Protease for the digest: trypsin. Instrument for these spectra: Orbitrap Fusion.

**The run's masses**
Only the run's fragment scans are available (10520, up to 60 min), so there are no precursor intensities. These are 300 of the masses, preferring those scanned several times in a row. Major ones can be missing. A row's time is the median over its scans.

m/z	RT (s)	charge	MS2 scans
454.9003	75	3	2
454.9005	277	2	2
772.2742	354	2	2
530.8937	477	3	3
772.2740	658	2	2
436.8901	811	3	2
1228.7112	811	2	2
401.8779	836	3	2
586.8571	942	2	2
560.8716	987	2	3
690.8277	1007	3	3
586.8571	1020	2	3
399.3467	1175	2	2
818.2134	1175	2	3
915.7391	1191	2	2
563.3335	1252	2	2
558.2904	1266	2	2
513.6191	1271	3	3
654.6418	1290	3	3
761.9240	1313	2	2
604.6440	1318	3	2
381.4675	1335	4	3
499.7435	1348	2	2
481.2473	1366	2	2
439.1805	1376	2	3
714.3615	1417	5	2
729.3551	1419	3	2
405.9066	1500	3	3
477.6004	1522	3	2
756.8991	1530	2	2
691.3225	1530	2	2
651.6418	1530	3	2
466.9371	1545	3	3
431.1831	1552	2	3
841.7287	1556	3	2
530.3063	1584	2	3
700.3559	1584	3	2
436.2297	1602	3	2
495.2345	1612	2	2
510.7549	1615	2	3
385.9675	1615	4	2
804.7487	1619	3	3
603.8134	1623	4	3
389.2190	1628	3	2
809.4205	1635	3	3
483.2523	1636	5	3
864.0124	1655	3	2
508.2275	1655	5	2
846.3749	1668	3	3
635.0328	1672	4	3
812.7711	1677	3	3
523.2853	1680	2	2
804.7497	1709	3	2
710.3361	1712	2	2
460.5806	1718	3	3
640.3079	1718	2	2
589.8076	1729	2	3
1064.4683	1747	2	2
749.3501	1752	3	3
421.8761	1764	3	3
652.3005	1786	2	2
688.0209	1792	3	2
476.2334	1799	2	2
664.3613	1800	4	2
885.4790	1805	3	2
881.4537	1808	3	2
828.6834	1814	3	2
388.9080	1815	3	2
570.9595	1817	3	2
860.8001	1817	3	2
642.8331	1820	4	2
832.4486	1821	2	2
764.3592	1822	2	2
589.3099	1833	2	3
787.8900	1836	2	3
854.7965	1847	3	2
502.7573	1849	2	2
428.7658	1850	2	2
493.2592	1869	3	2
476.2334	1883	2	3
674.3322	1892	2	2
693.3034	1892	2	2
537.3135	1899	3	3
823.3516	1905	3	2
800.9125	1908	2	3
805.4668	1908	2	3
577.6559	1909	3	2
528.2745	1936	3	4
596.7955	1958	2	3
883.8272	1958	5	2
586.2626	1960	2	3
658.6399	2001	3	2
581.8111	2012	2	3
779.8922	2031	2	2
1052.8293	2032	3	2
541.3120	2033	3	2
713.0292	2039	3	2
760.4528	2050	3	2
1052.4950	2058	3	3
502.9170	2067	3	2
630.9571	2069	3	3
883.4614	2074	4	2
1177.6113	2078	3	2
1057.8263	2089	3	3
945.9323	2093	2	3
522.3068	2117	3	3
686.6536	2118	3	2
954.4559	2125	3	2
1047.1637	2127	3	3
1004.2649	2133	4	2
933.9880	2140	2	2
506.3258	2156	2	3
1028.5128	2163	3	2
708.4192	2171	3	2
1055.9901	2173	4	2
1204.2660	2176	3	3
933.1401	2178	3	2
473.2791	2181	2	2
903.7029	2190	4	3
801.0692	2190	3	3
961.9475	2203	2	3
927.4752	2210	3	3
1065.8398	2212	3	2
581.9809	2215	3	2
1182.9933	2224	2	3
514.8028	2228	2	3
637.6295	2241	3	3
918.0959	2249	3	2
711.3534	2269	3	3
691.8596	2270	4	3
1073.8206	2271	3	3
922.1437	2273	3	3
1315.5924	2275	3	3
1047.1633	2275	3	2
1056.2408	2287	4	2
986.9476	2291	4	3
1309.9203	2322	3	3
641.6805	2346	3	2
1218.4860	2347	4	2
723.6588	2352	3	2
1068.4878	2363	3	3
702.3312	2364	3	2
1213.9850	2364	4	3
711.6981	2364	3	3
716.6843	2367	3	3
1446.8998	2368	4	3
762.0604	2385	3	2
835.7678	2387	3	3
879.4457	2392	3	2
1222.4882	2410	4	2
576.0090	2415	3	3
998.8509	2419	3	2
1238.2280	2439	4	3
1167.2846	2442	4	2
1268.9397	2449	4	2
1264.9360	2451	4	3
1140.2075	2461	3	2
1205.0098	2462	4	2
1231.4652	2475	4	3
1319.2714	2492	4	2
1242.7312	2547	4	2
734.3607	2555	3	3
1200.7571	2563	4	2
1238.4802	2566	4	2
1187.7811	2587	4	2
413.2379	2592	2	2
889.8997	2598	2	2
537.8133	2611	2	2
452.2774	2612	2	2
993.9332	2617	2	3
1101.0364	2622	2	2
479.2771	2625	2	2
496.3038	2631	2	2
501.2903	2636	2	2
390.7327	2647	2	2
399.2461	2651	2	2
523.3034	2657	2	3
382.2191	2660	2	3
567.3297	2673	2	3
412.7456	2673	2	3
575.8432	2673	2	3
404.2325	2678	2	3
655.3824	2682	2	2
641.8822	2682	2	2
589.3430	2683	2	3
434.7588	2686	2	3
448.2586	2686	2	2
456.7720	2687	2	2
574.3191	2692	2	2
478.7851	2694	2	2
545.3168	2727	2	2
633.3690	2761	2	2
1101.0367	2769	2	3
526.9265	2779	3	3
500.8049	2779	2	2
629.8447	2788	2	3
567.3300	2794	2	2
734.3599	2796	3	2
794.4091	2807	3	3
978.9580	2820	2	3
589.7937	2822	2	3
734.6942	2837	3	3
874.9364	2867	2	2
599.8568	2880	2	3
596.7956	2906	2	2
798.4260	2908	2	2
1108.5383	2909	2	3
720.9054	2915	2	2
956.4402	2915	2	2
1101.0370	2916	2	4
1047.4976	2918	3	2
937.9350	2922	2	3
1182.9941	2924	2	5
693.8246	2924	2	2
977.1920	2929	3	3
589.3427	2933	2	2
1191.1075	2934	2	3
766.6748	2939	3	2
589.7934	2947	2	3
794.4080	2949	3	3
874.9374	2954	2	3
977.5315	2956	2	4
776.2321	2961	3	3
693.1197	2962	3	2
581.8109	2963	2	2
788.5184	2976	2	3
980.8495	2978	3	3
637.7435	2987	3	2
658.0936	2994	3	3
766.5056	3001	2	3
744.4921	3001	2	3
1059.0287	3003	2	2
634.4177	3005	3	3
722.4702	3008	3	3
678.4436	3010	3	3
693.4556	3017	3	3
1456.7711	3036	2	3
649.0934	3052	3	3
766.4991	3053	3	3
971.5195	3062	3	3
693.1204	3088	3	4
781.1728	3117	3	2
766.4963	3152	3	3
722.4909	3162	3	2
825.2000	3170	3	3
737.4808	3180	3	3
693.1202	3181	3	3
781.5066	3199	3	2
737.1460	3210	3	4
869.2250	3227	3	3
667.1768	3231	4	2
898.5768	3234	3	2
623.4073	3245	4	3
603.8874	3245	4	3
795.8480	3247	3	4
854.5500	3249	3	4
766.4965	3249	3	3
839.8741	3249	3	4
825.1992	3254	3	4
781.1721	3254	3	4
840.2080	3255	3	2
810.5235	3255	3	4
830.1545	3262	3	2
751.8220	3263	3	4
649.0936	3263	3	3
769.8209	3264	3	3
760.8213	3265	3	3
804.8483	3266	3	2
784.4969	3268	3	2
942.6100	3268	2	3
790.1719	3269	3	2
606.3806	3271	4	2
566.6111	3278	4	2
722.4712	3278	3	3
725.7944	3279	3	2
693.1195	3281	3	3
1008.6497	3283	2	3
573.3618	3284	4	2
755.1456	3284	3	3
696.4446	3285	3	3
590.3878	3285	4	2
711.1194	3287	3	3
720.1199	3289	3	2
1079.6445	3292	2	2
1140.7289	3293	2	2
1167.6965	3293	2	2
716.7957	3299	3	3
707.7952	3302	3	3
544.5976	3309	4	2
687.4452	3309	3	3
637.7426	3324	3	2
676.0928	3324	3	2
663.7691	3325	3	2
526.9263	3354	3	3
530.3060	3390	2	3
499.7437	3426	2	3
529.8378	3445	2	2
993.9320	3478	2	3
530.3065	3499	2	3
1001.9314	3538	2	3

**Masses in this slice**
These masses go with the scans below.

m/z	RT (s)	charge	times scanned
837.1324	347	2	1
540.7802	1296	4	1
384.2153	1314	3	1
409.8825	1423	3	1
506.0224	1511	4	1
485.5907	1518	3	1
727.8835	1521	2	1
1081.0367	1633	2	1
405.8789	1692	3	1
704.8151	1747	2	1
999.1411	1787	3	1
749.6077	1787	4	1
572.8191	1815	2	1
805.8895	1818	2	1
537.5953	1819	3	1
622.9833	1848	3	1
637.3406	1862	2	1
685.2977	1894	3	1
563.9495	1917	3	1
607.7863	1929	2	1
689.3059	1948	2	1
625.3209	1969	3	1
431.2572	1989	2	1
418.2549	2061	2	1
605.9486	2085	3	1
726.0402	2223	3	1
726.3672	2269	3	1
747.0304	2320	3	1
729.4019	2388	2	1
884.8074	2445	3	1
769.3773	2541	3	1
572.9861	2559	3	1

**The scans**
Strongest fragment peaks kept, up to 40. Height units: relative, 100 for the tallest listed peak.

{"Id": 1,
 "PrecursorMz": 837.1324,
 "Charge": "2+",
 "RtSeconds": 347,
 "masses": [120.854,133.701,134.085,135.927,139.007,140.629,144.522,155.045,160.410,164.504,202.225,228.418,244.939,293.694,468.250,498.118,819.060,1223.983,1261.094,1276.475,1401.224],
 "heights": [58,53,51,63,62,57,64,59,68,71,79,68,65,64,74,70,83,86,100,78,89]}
Peak labels: no ion series assigned
Putative peptide: unidentified

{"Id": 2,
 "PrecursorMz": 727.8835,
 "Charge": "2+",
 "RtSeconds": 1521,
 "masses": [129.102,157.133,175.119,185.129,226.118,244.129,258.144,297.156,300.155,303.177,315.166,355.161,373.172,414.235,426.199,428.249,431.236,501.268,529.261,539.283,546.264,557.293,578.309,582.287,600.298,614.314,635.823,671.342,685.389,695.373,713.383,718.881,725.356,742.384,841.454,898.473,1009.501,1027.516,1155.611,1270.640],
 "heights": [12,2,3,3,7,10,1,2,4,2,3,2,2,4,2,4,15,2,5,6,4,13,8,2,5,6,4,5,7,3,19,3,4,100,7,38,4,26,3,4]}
Peak labels:
175.119  y1
303.177  y2
431.236  y3
546.264  y4
742.384  y6
841.454  y7
898.473  y8
1027.516  y9
1155.611  y10
578.309  y10 2+
1270.640  y11
635.823  y11 2+
671.342  y12 2+
185.129  b2
300.155  b3
428.249  b4
557.293  b5
614.314  b6
713.383  b7
725.356  y6-NH3
1009.501  y9-H2O
539.283  b5-H2O
695.373  b7-H2O
157.133  a2
685.389  a7
718.881  prec-H2O 2+
244.129  DK internal
258.144  KE internal
315.166  ADK internal
355.161  DKE-H2O internal
373.172  DKE internal
414.235  KEGV internal
Putative peptide: IADKEGVPVDQQR
How sure: 99%
Runners-up: none

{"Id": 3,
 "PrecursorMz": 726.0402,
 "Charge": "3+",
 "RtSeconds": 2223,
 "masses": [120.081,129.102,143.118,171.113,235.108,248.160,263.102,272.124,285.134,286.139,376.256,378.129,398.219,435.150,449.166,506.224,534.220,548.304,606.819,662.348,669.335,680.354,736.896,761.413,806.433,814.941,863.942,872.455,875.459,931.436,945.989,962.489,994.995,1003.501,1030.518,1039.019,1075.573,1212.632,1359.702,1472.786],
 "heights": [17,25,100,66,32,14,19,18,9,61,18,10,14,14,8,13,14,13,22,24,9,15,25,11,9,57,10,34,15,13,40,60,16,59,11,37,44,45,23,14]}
Peak labels:
248.160  y2
376.256  y3
548.304  y5
662.348  y6
761.413  y7
875.459  y8
962.489  y9
1075.573  y10
1212.632  y11
606.819  y11 2+
1359.702  y12
680.354  y12 2+
1472.786  y13
736.896  y13 2+
814.941  y15 2+
872.455  y16 2+
945.989  y17 2+
1003.501  y18 2+
669.335  y18 3+
1039.019  y19 2+
171.113  b2
286.139  b3
129.102  y1-H2O
806.433  y15-NH3 2+
863.942  y16-NH3 2+
994.995  y18-NH3 2+
143.118  a2
235.108  DF-CO internal
263.102  DF internal
272.124  DGV internal
285.134  FH internal
378.129  DFD internal
398.219  LFH internal
435.150  DFDG internal
449.166  ADFD internal
120.081  immonium F
Putative peptide: VADFDGVLFHISNVNGDKTK
How sure: 99%
Runners-up: none

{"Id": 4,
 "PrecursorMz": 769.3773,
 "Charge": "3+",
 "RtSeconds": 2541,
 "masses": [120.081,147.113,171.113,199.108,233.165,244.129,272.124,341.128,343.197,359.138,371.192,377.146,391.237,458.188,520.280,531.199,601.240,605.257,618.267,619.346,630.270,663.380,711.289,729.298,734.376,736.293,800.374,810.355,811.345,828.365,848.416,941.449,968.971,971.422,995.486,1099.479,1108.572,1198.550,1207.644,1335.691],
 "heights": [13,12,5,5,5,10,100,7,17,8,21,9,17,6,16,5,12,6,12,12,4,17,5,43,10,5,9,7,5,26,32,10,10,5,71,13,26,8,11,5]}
Peak labels:
147.113  y1
391.237  y3
520.280  y4
619.346  y5
734.376  y6
848.416  y7
995.486  y8
1108.572  y9
1207.644  y10
1335.691  y11
272.124  b3
371.192  b4
971.422  b11
1099.479  b12
1198.550  b13
244.129  a3
343.197  a4
171.113  PT-CO internal
199.108  PT internal
341.128  PTC[+57.0215]-H2O internal
359.138  PTC[+57.0215] internal
377.146  FND internal
458.188  NDVE internal
120.081  immonium F
Putative peptide: GDVVPTC[+57.0215]GGGAQVIFNDVEMLK
How sure: 99%
Runners-up: none

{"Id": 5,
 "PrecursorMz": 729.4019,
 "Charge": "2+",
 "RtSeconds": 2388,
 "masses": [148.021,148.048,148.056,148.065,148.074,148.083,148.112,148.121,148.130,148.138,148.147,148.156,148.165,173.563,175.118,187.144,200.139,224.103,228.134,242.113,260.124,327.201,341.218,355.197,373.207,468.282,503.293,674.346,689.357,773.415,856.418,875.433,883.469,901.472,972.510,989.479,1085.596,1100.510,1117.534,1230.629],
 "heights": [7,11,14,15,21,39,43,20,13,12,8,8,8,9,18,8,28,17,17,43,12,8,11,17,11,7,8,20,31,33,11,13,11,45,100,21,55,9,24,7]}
Peak labels:
175.118  y1
674.346  y5
773.415  y6
901.472  y7
972.510  y8
1085.596  y9
260.124  b3
373.207  b4
883.469  y7-H2O
242.113  b3-H2O
355.197  b4-H2O
468.282  b5-H2O
200.139  QV-CO internal
228.134  QV internal
Putative peptide: ASTLLAQVQELER
How sure: 99%
Runners-up: none

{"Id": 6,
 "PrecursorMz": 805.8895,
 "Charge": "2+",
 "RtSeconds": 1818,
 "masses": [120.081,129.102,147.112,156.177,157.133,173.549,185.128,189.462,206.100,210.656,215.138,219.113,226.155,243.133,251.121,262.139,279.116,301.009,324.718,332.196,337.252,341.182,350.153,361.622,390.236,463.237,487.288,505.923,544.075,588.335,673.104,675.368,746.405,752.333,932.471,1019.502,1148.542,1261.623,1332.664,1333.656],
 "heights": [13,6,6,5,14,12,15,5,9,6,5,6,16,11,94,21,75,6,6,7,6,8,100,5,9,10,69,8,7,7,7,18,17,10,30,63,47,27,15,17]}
Peak labels:
147.112  y1
262.139  y2
390.236  y3
487.288  y4
588.335  y5
675.368  y6
746.405  y7
932.471  y9
1019.502  y10
1148.542  y11
1261.623  y12
1332.664  y13
279.116  b2
350.153  b3
463.237  b4
129.102  y1-H2O
251.121  a2
157.133  AL-CO internal
185.128  AL internal
215.138  LE-CO internal
219.113  FA internal
226.155  PK internal
243.133  LE internal
332.196  FAL internal
341.182  PKD internal
120.081  immonium F
1333.656  y13 isotope
Putative peptide: MFALESGEASTPKDK
How sure: 99%
Runners-up: none

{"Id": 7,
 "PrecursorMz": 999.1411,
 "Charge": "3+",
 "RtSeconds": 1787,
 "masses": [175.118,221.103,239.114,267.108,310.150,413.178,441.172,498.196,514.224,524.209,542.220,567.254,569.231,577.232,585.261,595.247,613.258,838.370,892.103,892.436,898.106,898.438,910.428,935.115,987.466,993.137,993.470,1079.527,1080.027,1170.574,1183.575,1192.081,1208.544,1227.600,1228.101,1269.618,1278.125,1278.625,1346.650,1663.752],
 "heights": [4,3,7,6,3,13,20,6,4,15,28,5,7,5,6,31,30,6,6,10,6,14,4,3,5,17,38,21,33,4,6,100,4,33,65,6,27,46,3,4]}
Peak labels:
175.118  y1
1208.544  y12
1663.752  y16
910.428  y17 2+
1079.527  y20 2+
1192.081  y22 2+
1227.600  y23 2+
1278.125  y24 2+
1346.650  y25 2+
898.106  y25 3+
441.172  b4
542.220  b5
613.258  b6
838.370  b8
1183.575  y22-NH3 2+
1269.618  y24-NH3 2+
524.209  b5-H2O
595.247  b6-H2O
413.178  a4
514.224  a5
585.261  a6
993.137  prec-H2O 3+
993.470  prec-NH3 3+
221.103  HT-H2O internal
239.114  HT internal
267.108  EH internal
310.150  HTA internal
898.438  y25 3+ isotope
1080.027  y20 2+ isotope
1228.101  y23 2+ isotope
1278.625  y24 2+ isotope
Putative peptide: SSEHTAPQPQLRPQTEGSWTC[+57.0215]GGTAGVR
How sure: 90%
Runners-up: none

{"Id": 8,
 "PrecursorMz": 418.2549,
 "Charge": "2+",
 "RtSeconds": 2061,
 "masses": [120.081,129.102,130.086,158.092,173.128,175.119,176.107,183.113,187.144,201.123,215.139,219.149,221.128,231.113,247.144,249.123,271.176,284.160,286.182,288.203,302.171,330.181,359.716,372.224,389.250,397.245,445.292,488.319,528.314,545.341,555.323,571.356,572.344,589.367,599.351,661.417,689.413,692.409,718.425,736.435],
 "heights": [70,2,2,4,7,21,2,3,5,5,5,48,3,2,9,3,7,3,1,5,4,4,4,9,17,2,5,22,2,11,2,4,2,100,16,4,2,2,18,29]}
Peak labels:
175.119  y1
288.203  y2
389.250  y3
488.319  y4
589.367  y5
736.435  y6
247.144  b2
158.092  y1-NH3
271.176  y2-NH3
372.224  y3-NH3
571.356  y5-H2O
572.344  y5-NH3
286.182  y5-H2O 2+
718.425  y6-H2O
359.716  y6-H2O 2+
330.181  b3-H2O
219.149  a2
173.128  TV-CO internal
183.113  TV-H2O internal
187.144  TL-CO internal
201.123  TV internal
215.139  TL internal
221.128  FT-CO internal
231.113  FT-H2O internal
249.123  FT internal
284.160  TVT-H2O internal
302.171  TVT internal
120.081  immonium F
Putative peptide: VFTVTLR
How sure: 99%
Runners-up: none

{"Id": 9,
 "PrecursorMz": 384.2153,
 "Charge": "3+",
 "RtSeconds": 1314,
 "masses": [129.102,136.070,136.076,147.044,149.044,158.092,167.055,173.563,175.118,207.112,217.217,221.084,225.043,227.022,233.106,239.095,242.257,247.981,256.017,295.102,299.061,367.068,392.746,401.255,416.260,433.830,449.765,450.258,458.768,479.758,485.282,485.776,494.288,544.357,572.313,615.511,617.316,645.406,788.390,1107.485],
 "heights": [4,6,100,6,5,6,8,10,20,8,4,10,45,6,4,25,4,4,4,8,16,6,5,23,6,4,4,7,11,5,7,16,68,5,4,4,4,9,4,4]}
Peak labels:
175.118  y1
416.260  y3
544.357  y4
645.406  y5
401.255  y6 2+
458.768  y7 2+
494.288  y8 2+
158.092  y1-NH3
392.746  y6-NH3 2+
449.765  y7-H2O 2+
450.258  y7-NH3 2+
485.282  y8-H2O 2+
485.776  y8-NH3 2+
479.758  b8-H2O 2+
207.112  a2
136.076  immonium Y
Putative peptide: YADRTKQIR
How sure: 99%
Runners-up: none

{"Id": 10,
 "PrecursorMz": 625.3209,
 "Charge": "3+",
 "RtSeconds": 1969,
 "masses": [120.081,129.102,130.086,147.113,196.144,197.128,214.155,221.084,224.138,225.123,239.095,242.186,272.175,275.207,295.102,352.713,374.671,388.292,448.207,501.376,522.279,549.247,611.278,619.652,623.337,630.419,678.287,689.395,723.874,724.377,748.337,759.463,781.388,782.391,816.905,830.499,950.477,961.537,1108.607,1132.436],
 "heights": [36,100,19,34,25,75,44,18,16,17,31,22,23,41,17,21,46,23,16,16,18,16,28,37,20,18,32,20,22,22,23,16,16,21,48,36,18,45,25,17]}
Peak labels: no ion series assigned
Putative peptide: no peptide assigned

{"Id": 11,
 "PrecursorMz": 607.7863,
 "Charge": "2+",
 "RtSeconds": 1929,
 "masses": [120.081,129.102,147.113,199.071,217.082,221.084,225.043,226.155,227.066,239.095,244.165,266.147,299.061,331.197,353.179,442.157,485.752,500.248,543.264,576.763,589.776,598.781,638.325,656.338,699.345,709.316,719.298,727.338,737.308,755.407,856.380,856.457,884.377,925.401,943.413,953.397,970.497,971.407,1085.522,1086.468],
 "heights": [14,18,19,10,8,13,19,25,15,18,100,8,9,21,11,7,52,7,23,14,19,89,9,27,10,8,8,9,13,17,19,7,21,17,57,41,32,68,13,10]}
Peak labels: no ion series assigned
Putative peptide: not identified

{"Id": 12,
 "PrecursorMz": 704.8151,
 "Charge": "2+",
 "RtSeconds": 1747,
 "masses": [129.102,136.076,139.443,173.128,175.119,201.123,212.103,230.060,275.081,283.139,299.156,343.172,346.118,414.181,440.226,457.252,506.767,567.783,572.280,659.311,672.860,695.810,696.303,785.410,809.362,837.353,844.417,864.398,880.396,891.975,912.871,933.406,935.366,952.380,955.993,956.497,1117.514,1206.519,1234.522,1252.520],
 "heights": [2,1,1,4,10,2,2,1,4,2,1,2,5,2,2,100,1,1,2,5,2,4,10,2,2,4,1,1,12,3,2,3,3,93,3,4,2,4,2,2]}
Peak labels:
175.119  y1
457.252  y4
567.783  y10 2+
275.081  b2
346.118  b3
572.280  b5
837.353  b7
952.380  b8
1234.522  b11
343.172  y3-NH3
440.226  y4-NH3
933.406  y8-NH3
809.362  a7
1206.519  a11
695.810  prec-H2O 2+
696.303  prec-NH3 2+
212.103  PN internal
283.139  PNA internal
Putative peptide: C[+57.0215]NAIINEDPNAR and a sodium ion in place of a proton (+21.982 Da), position not fixed by the fragments
How sure: 90%
Runners-up: none

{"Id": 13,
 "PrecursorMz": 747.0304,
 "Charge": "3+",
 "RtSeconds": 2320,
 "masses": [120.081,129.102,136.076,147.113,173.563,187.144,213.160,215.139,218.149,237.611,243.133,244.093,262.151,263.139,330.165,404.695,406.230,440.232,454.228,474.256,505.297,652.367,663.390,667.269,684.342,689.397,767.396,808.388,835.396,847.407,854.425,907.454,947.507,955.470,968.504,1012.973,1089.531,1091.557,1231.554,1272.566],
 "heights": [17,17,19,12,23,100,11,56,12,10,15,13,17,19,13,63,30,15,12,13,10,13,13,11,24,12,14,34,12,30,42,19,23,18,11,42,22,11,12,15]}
Peak labels:
147.113  y1
218.149  y2
406.230  y4
505.297  y5
652.367  y6
767.396  y7
854.425  y8
1012.973  y18 2+
215.139  b2
330.165  b3
1272.566  b11
129.102  y1-H2O
187.144  a2
243.133  LE internal
244.093  DQ internal
120.081  immonium F
Putative peptide: TLDQLERDDGELSDFVSTAK
How sure: 99%
Runners-up: none

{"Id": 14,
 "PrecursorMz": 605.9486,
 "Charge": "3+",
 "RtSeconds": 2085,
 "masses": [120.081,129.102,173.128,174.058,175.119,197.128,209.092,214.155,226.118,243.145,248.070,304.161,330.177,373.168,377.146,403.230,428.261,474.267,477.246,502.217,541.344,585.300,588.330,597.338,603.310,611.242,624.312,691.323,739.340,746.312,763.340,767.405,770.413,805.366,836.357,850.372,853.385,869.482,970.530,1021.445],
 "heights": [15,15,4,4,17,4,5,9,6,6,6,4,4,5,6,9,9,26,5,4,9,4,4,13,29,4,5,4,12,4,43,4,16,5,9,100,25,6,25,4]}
Peak labels:
175.119  y1
304.161  y2
403.230  y3
474.267  y4
603.310  y5
763.340  y6
850.372  y7
243.145  b2
330.177  b3
477.246  b4
624.312  b5
739.340  b6
853.385  b7
585.300  y5-H2O
746.312  y6-NH3
373.168  y6-H2O 2+
226.118  b2-NH3
836.357  b7-NH3
248.070  SC[+57.0215] internal
377.146  FDN internal
120.081  immonium F
Putative peptide: NKSFFDNISC[+57.0215]EAVER
How sure: 99%
Runners-up: none

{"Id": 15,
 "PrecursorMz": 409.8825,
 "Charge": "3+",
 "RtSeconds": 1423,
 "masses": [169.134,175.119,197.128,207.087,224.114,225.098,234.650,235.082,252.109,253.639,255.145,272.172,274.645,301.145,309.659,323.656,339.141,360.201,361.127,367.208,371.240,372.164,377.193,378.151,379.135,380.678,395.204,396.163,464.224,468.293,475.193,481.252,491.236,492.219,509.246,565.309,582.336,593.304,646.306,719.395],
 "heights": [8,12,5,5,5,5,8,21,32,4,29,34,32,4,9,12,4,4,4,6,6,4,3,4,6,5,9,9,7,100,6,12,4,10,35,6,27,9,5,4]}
Peak labels:
175.119  y1
272.172  y2
371.240  y3
468.293  y4
234.650  y4 2+
582.336  y5
719.395  y6
360.201  y6 2+
252.109  b2
339.141  b3
396.163  b4
509.246  b5
646.306  b6
323.656  b6 2+
380.678  b7 2+
255.145  y2-NH3
565.309  y5-NH3
235.082  b2-NH3
378.151  b4-H2O
379.135  b4-NH3
491.236  b5-H2O
492.219  b5-NH3
372.164  b7-NH3 2+
224.114  a2
481.252  a5
169.134  PV-CO internal
197.128  PV internal
207.087  HS-H2O internal
225.098  HS internal
395.204  HSGL internal
Putative peptide: NHSGLHNPVPR
How sure: 99%
Runners-up: none

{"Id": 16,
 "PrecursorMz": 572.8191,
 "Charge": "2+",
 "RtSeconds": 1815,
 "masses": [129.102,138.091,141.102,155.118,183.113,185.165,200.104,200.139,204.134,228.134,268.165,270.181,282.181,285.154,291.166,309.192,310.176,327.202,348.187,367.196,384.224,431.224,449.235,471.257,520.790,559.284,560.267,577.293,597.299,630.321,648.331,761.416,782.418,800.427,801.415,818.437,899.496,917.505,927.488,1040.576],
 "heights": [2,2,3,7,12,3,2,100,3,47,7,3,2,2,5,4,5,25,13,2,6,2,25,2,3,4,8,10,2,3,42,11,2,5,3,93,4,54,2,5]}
Peak labels:
204.134  y2
291.166  y3
348.187  y4
449.235  y5
577.293  y6
648.331  y7
761.416  y8
818.437  y9
917.505  y10
228.134  b2
327.202  b3
384.224  b4
129.102  y1-H2O
431.224  y5-H2O
559.284  y6-H2O
560.267  y6-NH3
630.321  y7-H2O
800.427  y9-H2O
801.415  y9-NH3
899.496  y10-H2O
309.192  b3-H2O
310.176  b3-NH3
367.196  b4-NH3
200.139  a2
200.104  AQ internal
270.181  LVG internal
Putative peptide: NLVGIAQTGSGK
How sure: 99%
Runners-up: none

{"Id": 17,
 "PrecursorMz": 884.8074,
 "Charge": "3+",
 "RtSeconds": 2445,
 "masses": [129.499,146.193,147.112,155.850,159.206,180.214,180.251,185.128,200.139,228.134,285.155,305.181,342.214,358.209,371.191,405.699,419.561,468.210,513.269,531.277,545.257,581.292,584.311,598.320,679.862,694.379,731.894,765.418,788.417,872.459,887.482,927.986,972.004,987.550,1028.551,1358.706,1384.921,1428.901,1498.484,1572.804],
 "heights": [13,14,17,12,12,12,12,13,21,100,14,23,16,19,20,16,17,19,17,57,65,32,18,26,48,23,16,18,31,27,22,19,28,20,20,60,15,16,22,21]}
Peak labels:
147.112  y1
305.181  y3
531.277  y5
788.417  y7
887.482  y8
1358.706  y13
679.862  y13 2+
1572.804  y15
228.134  b2
598.320  b6
513.269  y5-H2O
581.292  b6-NH3
694.379  b7-NH3
765.418  b8-NH3
200.139  a2
185.128  AI internal
285.155  NLG internal
371.191  LGEA internal
Putative peptide: LNLGEAIAQGIVDPSSTVVKEPETGK
How sure: 90%
Runners-up: none

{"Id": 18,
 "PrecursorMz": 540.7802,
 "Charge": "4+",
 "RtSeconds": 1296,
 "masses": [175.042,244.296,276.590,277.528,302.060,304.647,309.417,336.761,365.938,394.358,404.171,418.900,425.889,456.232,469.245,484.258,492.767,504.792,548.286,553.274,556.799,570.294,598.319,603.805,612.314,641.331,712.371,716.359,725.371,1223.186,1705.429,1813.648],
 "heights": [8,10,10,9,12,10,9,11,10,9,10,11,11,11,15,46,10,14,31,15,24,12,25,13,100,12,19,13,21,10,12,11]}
Peak labels:
570.294  y5
641.331  y6
712.371  y7
469.245  y9 2+
484.258  b8 2+
548.286  b9 2+
612.314  b10 2+
553.274  y5-NH3
603.805  b10-NH3 2+
716.359  b12-NH3 2+
Putative peptide: TRQNRPVDQQPQAAQASHK
How sure: 90%
Runners-up: none

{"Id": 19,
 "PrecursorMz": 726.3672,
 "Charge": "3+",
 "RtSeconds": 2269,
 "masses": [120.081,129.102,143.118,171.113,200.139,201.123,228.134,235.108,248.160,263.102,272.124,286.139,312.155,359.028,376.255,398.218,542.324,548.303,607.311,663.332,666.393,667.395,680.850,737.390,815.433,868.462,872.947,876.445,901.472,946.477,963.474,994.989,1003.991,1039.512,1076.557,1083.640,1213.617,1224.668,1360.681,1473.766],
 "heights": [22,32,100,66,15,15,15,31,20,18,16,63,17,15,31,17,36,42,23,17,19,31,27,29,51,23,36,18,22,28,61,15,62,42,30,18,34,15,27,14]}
Compared with scan 3, this peptide measures about 0.98 Da heavier. Recurring here: that scan's b2, b3, y2, y3 and y5. Shifted by that mass: scan 3's y6 to 663.332, y8 to 876.445, y9 to 963.474, y10 to 1076.557, y11 to 1213.617.
Peak labels:
248.160  y2
376.255  y3
548.303  y5
663.332  y6
876.445  y8
963.474  y9
1076.557  y10
1213.617  y11
607.311  y11 2+
1360.681  y12
680.850  y12 2+
1473.766  y13
737.390  y13 2+
815.433  y15 2+
872.947  y16 2+
946.477  y17 2+
1003.991  y18 2+
1039.512  y19 2+
171.113  b2
286.139  b3
129.102  y1-H2O
994.989  y18-H2O 2+
143.118  a2
201.123  IS internal
235.108  DF-CO internal
263.102  DF internal
272.124  DGV internal
398.218  LFH internal
120.081  immonium F
Putative peptide: VADFDGVLFHISNVN[+0.9840]GDKTK
How sure: 99%
Runners-up: none

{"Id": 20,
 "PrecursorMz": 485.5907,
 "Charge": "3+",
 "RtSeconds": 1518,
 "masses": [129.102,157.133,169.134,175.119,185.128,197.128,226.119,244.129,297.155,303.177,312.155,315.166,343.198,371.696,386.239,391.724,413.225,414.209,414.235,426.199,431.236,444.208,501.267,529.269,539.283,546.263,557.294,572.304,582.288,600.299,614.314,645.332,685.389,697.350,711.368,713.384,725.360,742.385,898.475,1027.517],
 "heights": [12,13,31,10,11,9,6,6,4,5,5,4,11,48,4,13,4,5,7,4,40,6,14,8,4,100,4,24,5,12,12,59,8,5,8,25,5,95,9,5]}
The same neutral mass as scan 2, in a different charge state and at about the same time. The peaks in common include scan 2's b7, y1, y2, y3, y4, y6, y8 and y9.
Peak labels:
175.119  y1
303.177  y2
431.236  y3
546.263  y4
645.332  y5
742.385  y6
371.696  y6 2+
898.475  y8
1027.517  y9
185.128  b2
557.294  b5
614.314  b6
713.384  b7
413.225  y3-H2O
414.209  y3-NH3
725.360  y6-NH3
539.283  b5-H2O
157.133  a2
685.389  a7
169.134  VP-CO internal
197.128  VP internal
244.129  DK internal
312.155  PVD internal
315.166  ADK internal
414.235  KEGV internal
444.208  ADKE internal
Putative peptide: IADKEGVPVDQQR
How sure: 99%
Runners-up: none

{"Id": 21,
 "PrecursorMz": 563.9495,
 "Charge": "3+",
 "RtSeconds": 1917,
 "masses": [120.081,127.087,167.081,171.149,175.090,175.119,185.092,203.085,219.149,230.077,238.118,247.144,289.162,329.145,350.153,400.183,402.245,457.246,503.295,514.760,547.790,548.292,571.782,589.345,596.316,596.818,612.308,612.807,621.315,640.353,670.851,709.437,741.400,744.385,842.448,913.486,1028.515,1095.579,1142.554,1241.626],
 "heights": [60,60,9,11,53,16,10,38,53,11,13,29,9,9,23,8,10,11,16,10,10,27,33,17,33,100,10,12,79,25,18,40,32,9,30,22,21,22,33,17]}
Peak labels:
175.119  y1
289.162  y2
402.245  y3
503.295  y4
640.353  y5
741.400  y6
842.448  y7
913.486  y8
457.246  y8 2+
1028.515  y9
514.760  y9 2+
1142.554  y10
571.782  y10 2+
1241.626  y11
621.315  y11 2+
670.851  y12 2+
744.385  y13 2+
203.085  b2
350.153  b3
548.292  b5
612.308  y11-H2O 2+
612.807  y11-NH3 2+
175.090  a2
219.149  FV-CO internal
230.077  ND internal
247.144  FV internal
329.145  VND internal
400.183  VNDA internal
120.081  immonium F
Putative peptide: AMFVVNDATTHTINR
How sure: 99%
Runners-up: none

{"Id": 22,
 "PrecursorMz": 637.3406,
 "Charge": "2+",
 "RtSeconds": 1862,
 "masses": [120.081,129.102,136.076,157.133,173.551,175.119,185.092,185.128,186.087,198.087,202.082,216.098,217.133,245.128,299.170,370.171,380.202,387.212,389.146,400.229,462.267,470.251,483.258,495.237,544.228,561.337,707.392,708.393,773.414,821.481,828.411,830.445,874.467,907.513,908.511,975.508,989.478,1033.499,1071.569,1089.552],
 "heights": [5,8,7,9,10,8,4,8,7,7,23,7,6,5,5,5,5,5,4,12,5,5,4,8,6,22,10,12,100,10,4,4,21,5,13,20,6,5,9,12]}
Peak labels:
175.119  y1
462.267  y4
561.337  y5
773.414  y7
387.212  y7 2+
874.467  y8
975.508  y9
1089.552  y10
185.128  b2
299.170  b3
245.128  y2-NH3
483.258  b5-H2O
157.133  a2
186.087  AN internal
198.087  NT-H2O internal
216.098  NT internal
Putative peptide: LANTTPDVSLSR
How sure: 99%
Runners-up: none

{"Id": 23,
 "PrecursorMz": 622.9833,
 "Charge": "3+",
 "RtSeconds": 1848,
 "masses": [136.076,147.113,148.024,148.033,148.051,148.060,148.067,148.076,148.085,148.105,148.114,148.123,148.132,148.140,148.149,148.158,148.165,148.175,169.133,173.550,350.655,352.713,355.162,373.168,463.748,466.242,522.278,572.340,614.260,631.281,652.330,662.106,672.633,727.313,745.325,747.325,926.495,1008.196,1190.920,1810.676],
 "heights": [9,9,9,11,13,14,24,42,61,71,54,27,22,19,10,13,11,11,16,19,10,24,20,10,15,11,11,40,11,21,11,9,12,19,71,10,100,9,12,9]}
Peak labels:
147.113  y1
572.340  y5
926.495  y8
463.748  y8 2+
631.281  b5
745.325  b6
614.260  b5-NH3
727.313  b6-H2O
355.162  PQE internal
652.330  PQEPSI internal
136.076  immonium Y
Putative peptide: QPYNQNPVPQEPSIQK
How sure: 90%
Runners-up: none

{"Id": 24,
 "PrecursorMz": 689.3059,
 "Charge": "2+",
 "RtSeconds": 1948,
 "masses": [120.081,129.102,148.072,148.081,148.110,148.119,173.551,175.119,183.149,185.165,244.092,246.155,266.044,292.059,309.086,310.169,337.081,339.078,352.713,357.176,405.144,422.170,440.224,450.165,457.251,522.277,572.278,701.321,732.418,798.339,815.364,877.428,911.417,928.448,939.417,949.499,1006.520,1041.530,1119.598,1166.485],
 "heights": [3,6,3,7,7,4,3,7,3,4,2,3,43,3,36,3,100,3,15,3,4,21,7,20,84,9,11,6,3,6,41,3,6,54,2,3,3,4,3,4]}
Peak labels:
175.119  y1
246.155  y2
457.251  y4
572.278  y5
701.321  y6
815.364  y7
928.448  y8
1041.530  y9
266.044  b2
337.081  b3
450.165  b4
440.224  y4-NH3
798.339  y7-NH3
911.417  y8-NH3
309.086  a3
422.170  a4
244.092  NE internal
357.176  INE internal
Putative peptide: C[+47.9847]NAIINEDPNAR
How sure: 85%
Runners-up: none

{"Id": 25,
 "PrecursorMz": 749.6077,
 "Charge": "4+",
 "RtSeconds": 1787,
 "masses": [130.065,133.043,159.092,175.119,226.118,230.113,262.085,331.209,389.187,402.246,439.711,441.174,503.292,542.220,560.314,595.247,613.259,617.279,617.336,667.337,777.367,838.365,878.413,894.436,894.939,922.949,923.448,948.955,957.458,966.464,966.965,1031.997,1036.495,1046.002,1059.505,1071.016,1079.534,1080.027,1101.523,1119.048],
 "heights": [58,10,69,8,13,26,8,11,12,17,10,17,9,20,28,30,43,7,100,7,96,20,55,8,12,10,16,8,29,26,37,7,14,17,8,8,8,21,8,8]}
Same neutral mass as scan 7, at another charge and at about the same time. The peaks in common include scan 7's b4, b5, b6, b8, y1 and y20 2+.
Peak labels:
175.119  y1
331.209  y3
402.246  y4
503.292  y5
560.314  y6
617.336  y7
777.367  y8
389.187  y8 2+
878.413  y9
439.711  y9 2+
966.965  y18 2+
1079.534  y20 2+
441.174  b4
542.220  b5
613.259  b6
838.365  b8
894.436  b16 2+
922.949  b17 2+
966.464  b18 2+
1059.505  b19 2+
1071.016  y20-NH3 2+
595.247  b6-H2O
957.458  b18-H2O 2+
1101.523  b20-NH3 2+
226.118  PQ internal
230.113  QT internal
262.085  TC[+57.0215] internal
133.043  immonium C(cam)
159.092  immonium W
894.939  b16 2+ isotope
923.448  b17 2+ isotope
Putative peptide: SSEHTAPQPQLRPQTEGSWTC[+57.0215]GGTAGVR
How sure: 99%
Runners-up: none

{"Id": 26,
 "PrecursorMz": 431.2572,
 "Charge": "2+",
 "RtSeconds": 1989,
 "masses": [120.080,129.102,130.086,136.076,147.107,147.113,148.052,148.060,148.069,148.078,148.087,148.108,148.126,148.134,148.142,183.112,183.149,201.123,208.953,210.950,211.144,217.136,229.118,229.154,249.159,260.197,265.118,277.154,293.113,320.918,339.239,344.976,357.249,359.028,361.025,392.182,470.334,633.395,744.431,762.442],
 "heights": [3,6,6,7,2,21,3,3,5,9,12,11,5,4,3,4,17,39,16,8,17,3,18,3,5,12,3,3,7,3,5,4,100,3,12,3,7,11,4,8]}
Peak labels:
147.113  y1
260.197  y2
357.249  y3
470.334  y4
633.395  y5
762.442  y6
229.118  b2
392.182  b3
129.102  y1-H2O
130.086  y1-NH3
339.239  y3-H2O
744.431  y6-H2O
201.123  a2
183.149  IP-CO internal
211.144  IP internal
249.159  YI-CO internal
265.118  EY-CO internal
277.154  YI internal
293.113  EY internal
136.076  immonium Y
Putative peptide: VEYIPLK
How sure: 99%
Runners-up: none

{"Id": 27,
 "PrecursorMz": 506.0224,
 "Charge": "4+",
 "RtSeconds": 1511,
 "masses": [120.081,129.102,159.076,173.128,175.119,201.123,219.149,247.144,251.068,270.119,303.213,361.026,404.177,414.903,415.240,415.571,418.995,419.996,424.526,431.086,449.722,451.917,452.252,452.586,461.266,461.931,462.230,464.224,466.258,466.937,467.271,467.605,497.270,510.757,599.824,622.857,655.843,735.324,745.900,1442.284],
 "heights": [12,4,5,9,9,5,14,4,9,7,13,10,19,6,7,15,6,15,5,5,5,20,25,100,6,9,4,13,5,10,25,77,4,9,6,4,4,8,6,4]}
Peak labels:
175.119  y1
303.213  y2
745.900  y13 2+
159.076  b2
Putative peptide: TGSITAGTPVHPHHLPDKR
How sure: 60%
Runners-up: none

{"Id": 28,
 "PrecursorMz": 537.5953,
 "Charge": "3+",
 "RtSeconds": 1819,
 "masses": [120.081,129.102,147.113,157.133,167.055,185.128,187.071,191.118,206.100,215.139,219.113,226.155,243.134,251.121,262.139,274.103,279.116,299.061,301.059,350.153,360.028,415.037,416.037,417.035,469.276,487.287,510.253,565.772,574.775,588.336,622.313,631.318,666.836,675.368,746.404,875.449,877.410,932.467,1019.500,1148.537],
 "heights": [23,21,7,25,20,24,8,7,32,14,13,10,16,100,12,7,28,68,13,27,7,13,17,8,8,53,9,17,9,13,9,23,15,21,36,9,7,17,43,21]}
Same neutral mass as scan 6, in a different charge state and at about the same time. Recurring here: scan 6's y2, y4, y5, y6, y7, y9, y10 and y11.
Peak labels:
147.113  y1
262.139  y2
487.287  y4
588.336  y5
675.368  y6
746.404  y7
875.449  y8
932.467  y9
1019.500  y10
510.253  y10 2+
1148.537  y11
574.775  y11 2+
631.318  y12 2+
666.836  y13 2+
279.116  b2
350.153  b3
129.102  y1-H2O
469.276  y4-H2O
565.772  y11-H2O 2+
622.313  y12-H2O 2+
251.121  a2
157.133  AL-CO internal
185.128  AL internal
187.071  GE internal
191.118  FA-CO internal
215.139  LE-CO internal
219.113  FA internal
226.155  PK internal
243.134  LE internal
274.103  ESG internal
120.081  immonium F
Putative peptide: MFALESGEASTPKDK
How sure: 99%
Runners-up: none

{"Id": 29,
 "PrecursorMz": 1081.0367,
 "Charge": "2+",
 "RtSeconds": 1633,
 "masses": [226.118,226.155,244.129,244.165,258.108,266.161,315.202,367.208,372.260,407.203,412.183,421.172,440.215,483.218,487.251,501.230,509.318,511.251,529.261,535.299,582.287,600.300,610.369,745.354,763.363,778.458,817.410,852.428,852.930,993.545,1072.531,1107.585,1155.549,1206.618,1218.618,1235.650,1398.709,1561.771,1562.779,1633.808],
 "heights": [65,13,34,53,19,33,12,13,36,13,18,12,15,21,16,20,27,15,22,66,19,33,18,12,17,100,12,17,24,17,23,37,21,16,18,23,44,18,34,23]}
Peak labels:
244.165  y2
372.260  y3
509.318  y4
610.369  y5
778.458  y7
993.545  y9
1107.585  y10
1235.650  y11
1398.709  y12
1561.771  y13
852.428  y15 2+
244.129  b3
529.261  b6
600.300  b7
763.363  b8
226.155  y2-H2O
1218.618  y11-NH3
226.118  b3-H2O
440.215  b5-H2O
511.251  b6-H2O
582.287  b7-H2O
745.354  b8-H2O
1072.531  prec-NH3 2+
258.108  DAA internal
266.161  HK internal
367.208  THK internal
407.203  PATH internal
421.172  DAAY internal
535.299  PATHK internal
852.930  y15 2+ isotope
1562.779  y13 isotope
Putative peptide: GSVVDAAYYQNSQPATHKPK
How sure: 99%
Runners-up: none

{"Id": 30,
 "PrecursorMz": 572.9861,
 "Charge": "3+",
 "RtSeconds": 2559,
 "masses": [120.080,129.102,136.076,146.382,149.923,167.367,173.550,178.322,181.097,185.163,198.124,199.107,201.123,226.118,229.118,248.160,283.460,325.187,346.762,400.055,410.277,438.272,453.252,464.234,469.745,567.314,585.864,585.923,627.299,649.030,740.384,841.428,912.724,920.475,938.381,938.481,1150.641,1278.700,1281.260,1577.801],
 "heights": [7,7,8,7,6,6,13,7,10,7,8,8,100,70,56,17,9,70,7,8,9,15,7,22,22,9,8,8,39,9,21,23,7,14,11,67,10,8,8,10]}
Peak labels:
248.160  y2
464.234  y4
627.299  y5
740.384  y6
841.428  y7
938.481  y8
469.745  y8 2+
1150.641  y10
1278.700  y11
229.118  b2
567.314  b5
129.102  y1-H2O
920.475  y8-H2O
201.123  a2
181.097  PT-H2O internal
198.124  PQ-CO internal
199.107  PT internal
226.118  PQ internal
325.187  PQV internal
438.272  LPQV internal
136.076  immonium Y
Putative peptide: DLLPQVLPTIYSETK
How sure: 99%
Runners-up: none

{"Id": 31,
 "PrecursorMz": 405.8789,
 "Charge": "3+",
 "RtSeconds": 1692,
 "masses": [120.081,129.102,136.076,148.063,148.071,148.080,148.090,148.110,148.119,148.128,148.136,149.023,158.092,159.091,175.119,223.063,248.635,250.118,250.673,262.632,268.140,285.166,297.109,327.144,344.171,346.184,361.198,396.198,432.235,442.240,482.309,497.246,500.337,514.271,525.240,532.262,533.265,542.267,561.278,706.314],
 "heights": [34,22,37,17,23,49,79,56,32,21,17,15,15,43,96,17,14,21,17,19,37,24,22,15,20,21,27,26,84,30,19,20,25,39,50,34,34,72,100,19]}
Peak labels:
175.119  y1
361.198  y2
432.235  y3
561.278  y4
285.166  b2
542.267  b4
158.092  y1-NH3
344.171  y2-NH3
268.140  b2-NH3
396.198  b3-NH3
525.240  b4-NH3
262.632  b4-H2O 2+
514.271  a4
159.091  immonium W
Putative peptide: QRQELEAWR
How sure: 99%
Runners-up: none

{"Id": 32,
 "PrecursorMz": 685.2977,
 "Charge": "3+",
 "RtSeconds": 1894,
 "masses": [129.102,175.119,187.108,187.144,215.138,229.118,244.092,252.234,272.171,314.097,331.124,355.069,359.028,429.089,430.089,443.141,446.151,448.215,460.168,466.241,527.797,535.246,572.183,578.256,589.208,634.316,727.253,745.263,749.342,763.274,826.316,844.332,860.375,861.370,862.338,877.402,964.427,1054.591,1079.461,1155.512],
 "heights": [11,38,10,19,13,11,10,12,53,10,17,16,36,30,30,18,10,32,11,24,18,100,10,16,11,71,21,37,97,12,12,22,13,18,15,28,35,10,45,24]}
Peak labels:
175.119  y1
448.215  y4
535.246  y5
634.316  y6
749.342  y7
877.402  y8
964.427  y9
1079.461  y10
460.168  b4
589.208  b5
763.274  b7
862.338  b8
860.375  y8-NH3
443.141  b4-NH3
572.183  b5-NH3
745.263  b7-H2O
844.332  b8-H2O
187.108  SV internal
229.118  LD internal
244.092  QD internal
331.124  DSQ internal
446.151  DSQD internal
Putative peptide: QTDDESSVLDSQDVSSADR
How sure: 99%
Runners-up: none

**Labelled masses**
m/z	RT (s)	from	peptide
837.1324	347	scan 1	unassigned
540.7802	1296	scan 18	TRQNRPVDQQPQAAQASHK
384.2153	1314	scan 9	YADRTKQIR
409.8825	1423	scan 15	NHSGLHNPVPR
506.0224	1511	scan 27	TGSITAGTPVHPHHLPDKR (uncertain)
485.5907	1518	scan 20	IADKEGVPVDQQR
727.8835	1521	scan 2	IADKEGVPVDQQR
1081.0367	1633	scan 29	GSVVDAAYYQNSQPATHKPK
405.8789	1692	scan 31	QRQELEAWR
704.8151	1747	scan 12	C[+57.0215]NAIINEDPNAR and a sodium ion in place of a proton (+21.982 Da), position not fixed by the fragments
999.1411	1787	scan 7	SSEHTAPQPQLRPQTEGSWTC[+57.0215]GGTAGVR
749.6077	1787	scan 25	SSEHTAPQPQLRPQTEGSWTC[+57.0215]GGTAGVR
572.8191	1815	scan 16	NLVGIAQTGSGK
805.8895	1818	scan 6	MFALESGEASTPKDK
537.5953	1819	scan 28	MFALESGEASTPKDK
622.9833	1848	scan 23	QPYNQNPVPQEPSIQK
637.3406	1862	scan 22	LANTTPDVSLSR
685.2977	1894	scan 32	QTDDESSVLDSQDVSSADR
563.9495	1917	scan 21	AMFVVNDATTHTINR
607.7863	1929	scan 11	unassigned
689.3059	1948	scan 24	C[+47.9847]NAIINEDPNAR
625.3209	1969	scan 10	unassigned
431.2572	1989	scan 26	VEYIPLK
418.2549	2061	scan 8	VFTVTLR
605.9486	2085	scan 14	NKSFFDNISC[+57.0215]EAVER
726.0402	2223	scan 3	VADFDGVLFHISNVNGDKTK
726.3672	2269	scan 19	VADFDGVLFHISNVN[+0.9840]GDKTK
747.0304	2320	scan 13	TLDQLERDDGELSDFVSTAK
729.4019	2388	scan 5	ASTLLAQVQELER
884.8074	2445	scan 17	LNLGEAIAQGIVDPSSTVVKEPETGK
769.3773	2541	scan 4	GDVVPTC[+57.0215]GGGAQVIFNDVEMLK
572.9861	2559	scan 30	DLLPQVLPTIYSETK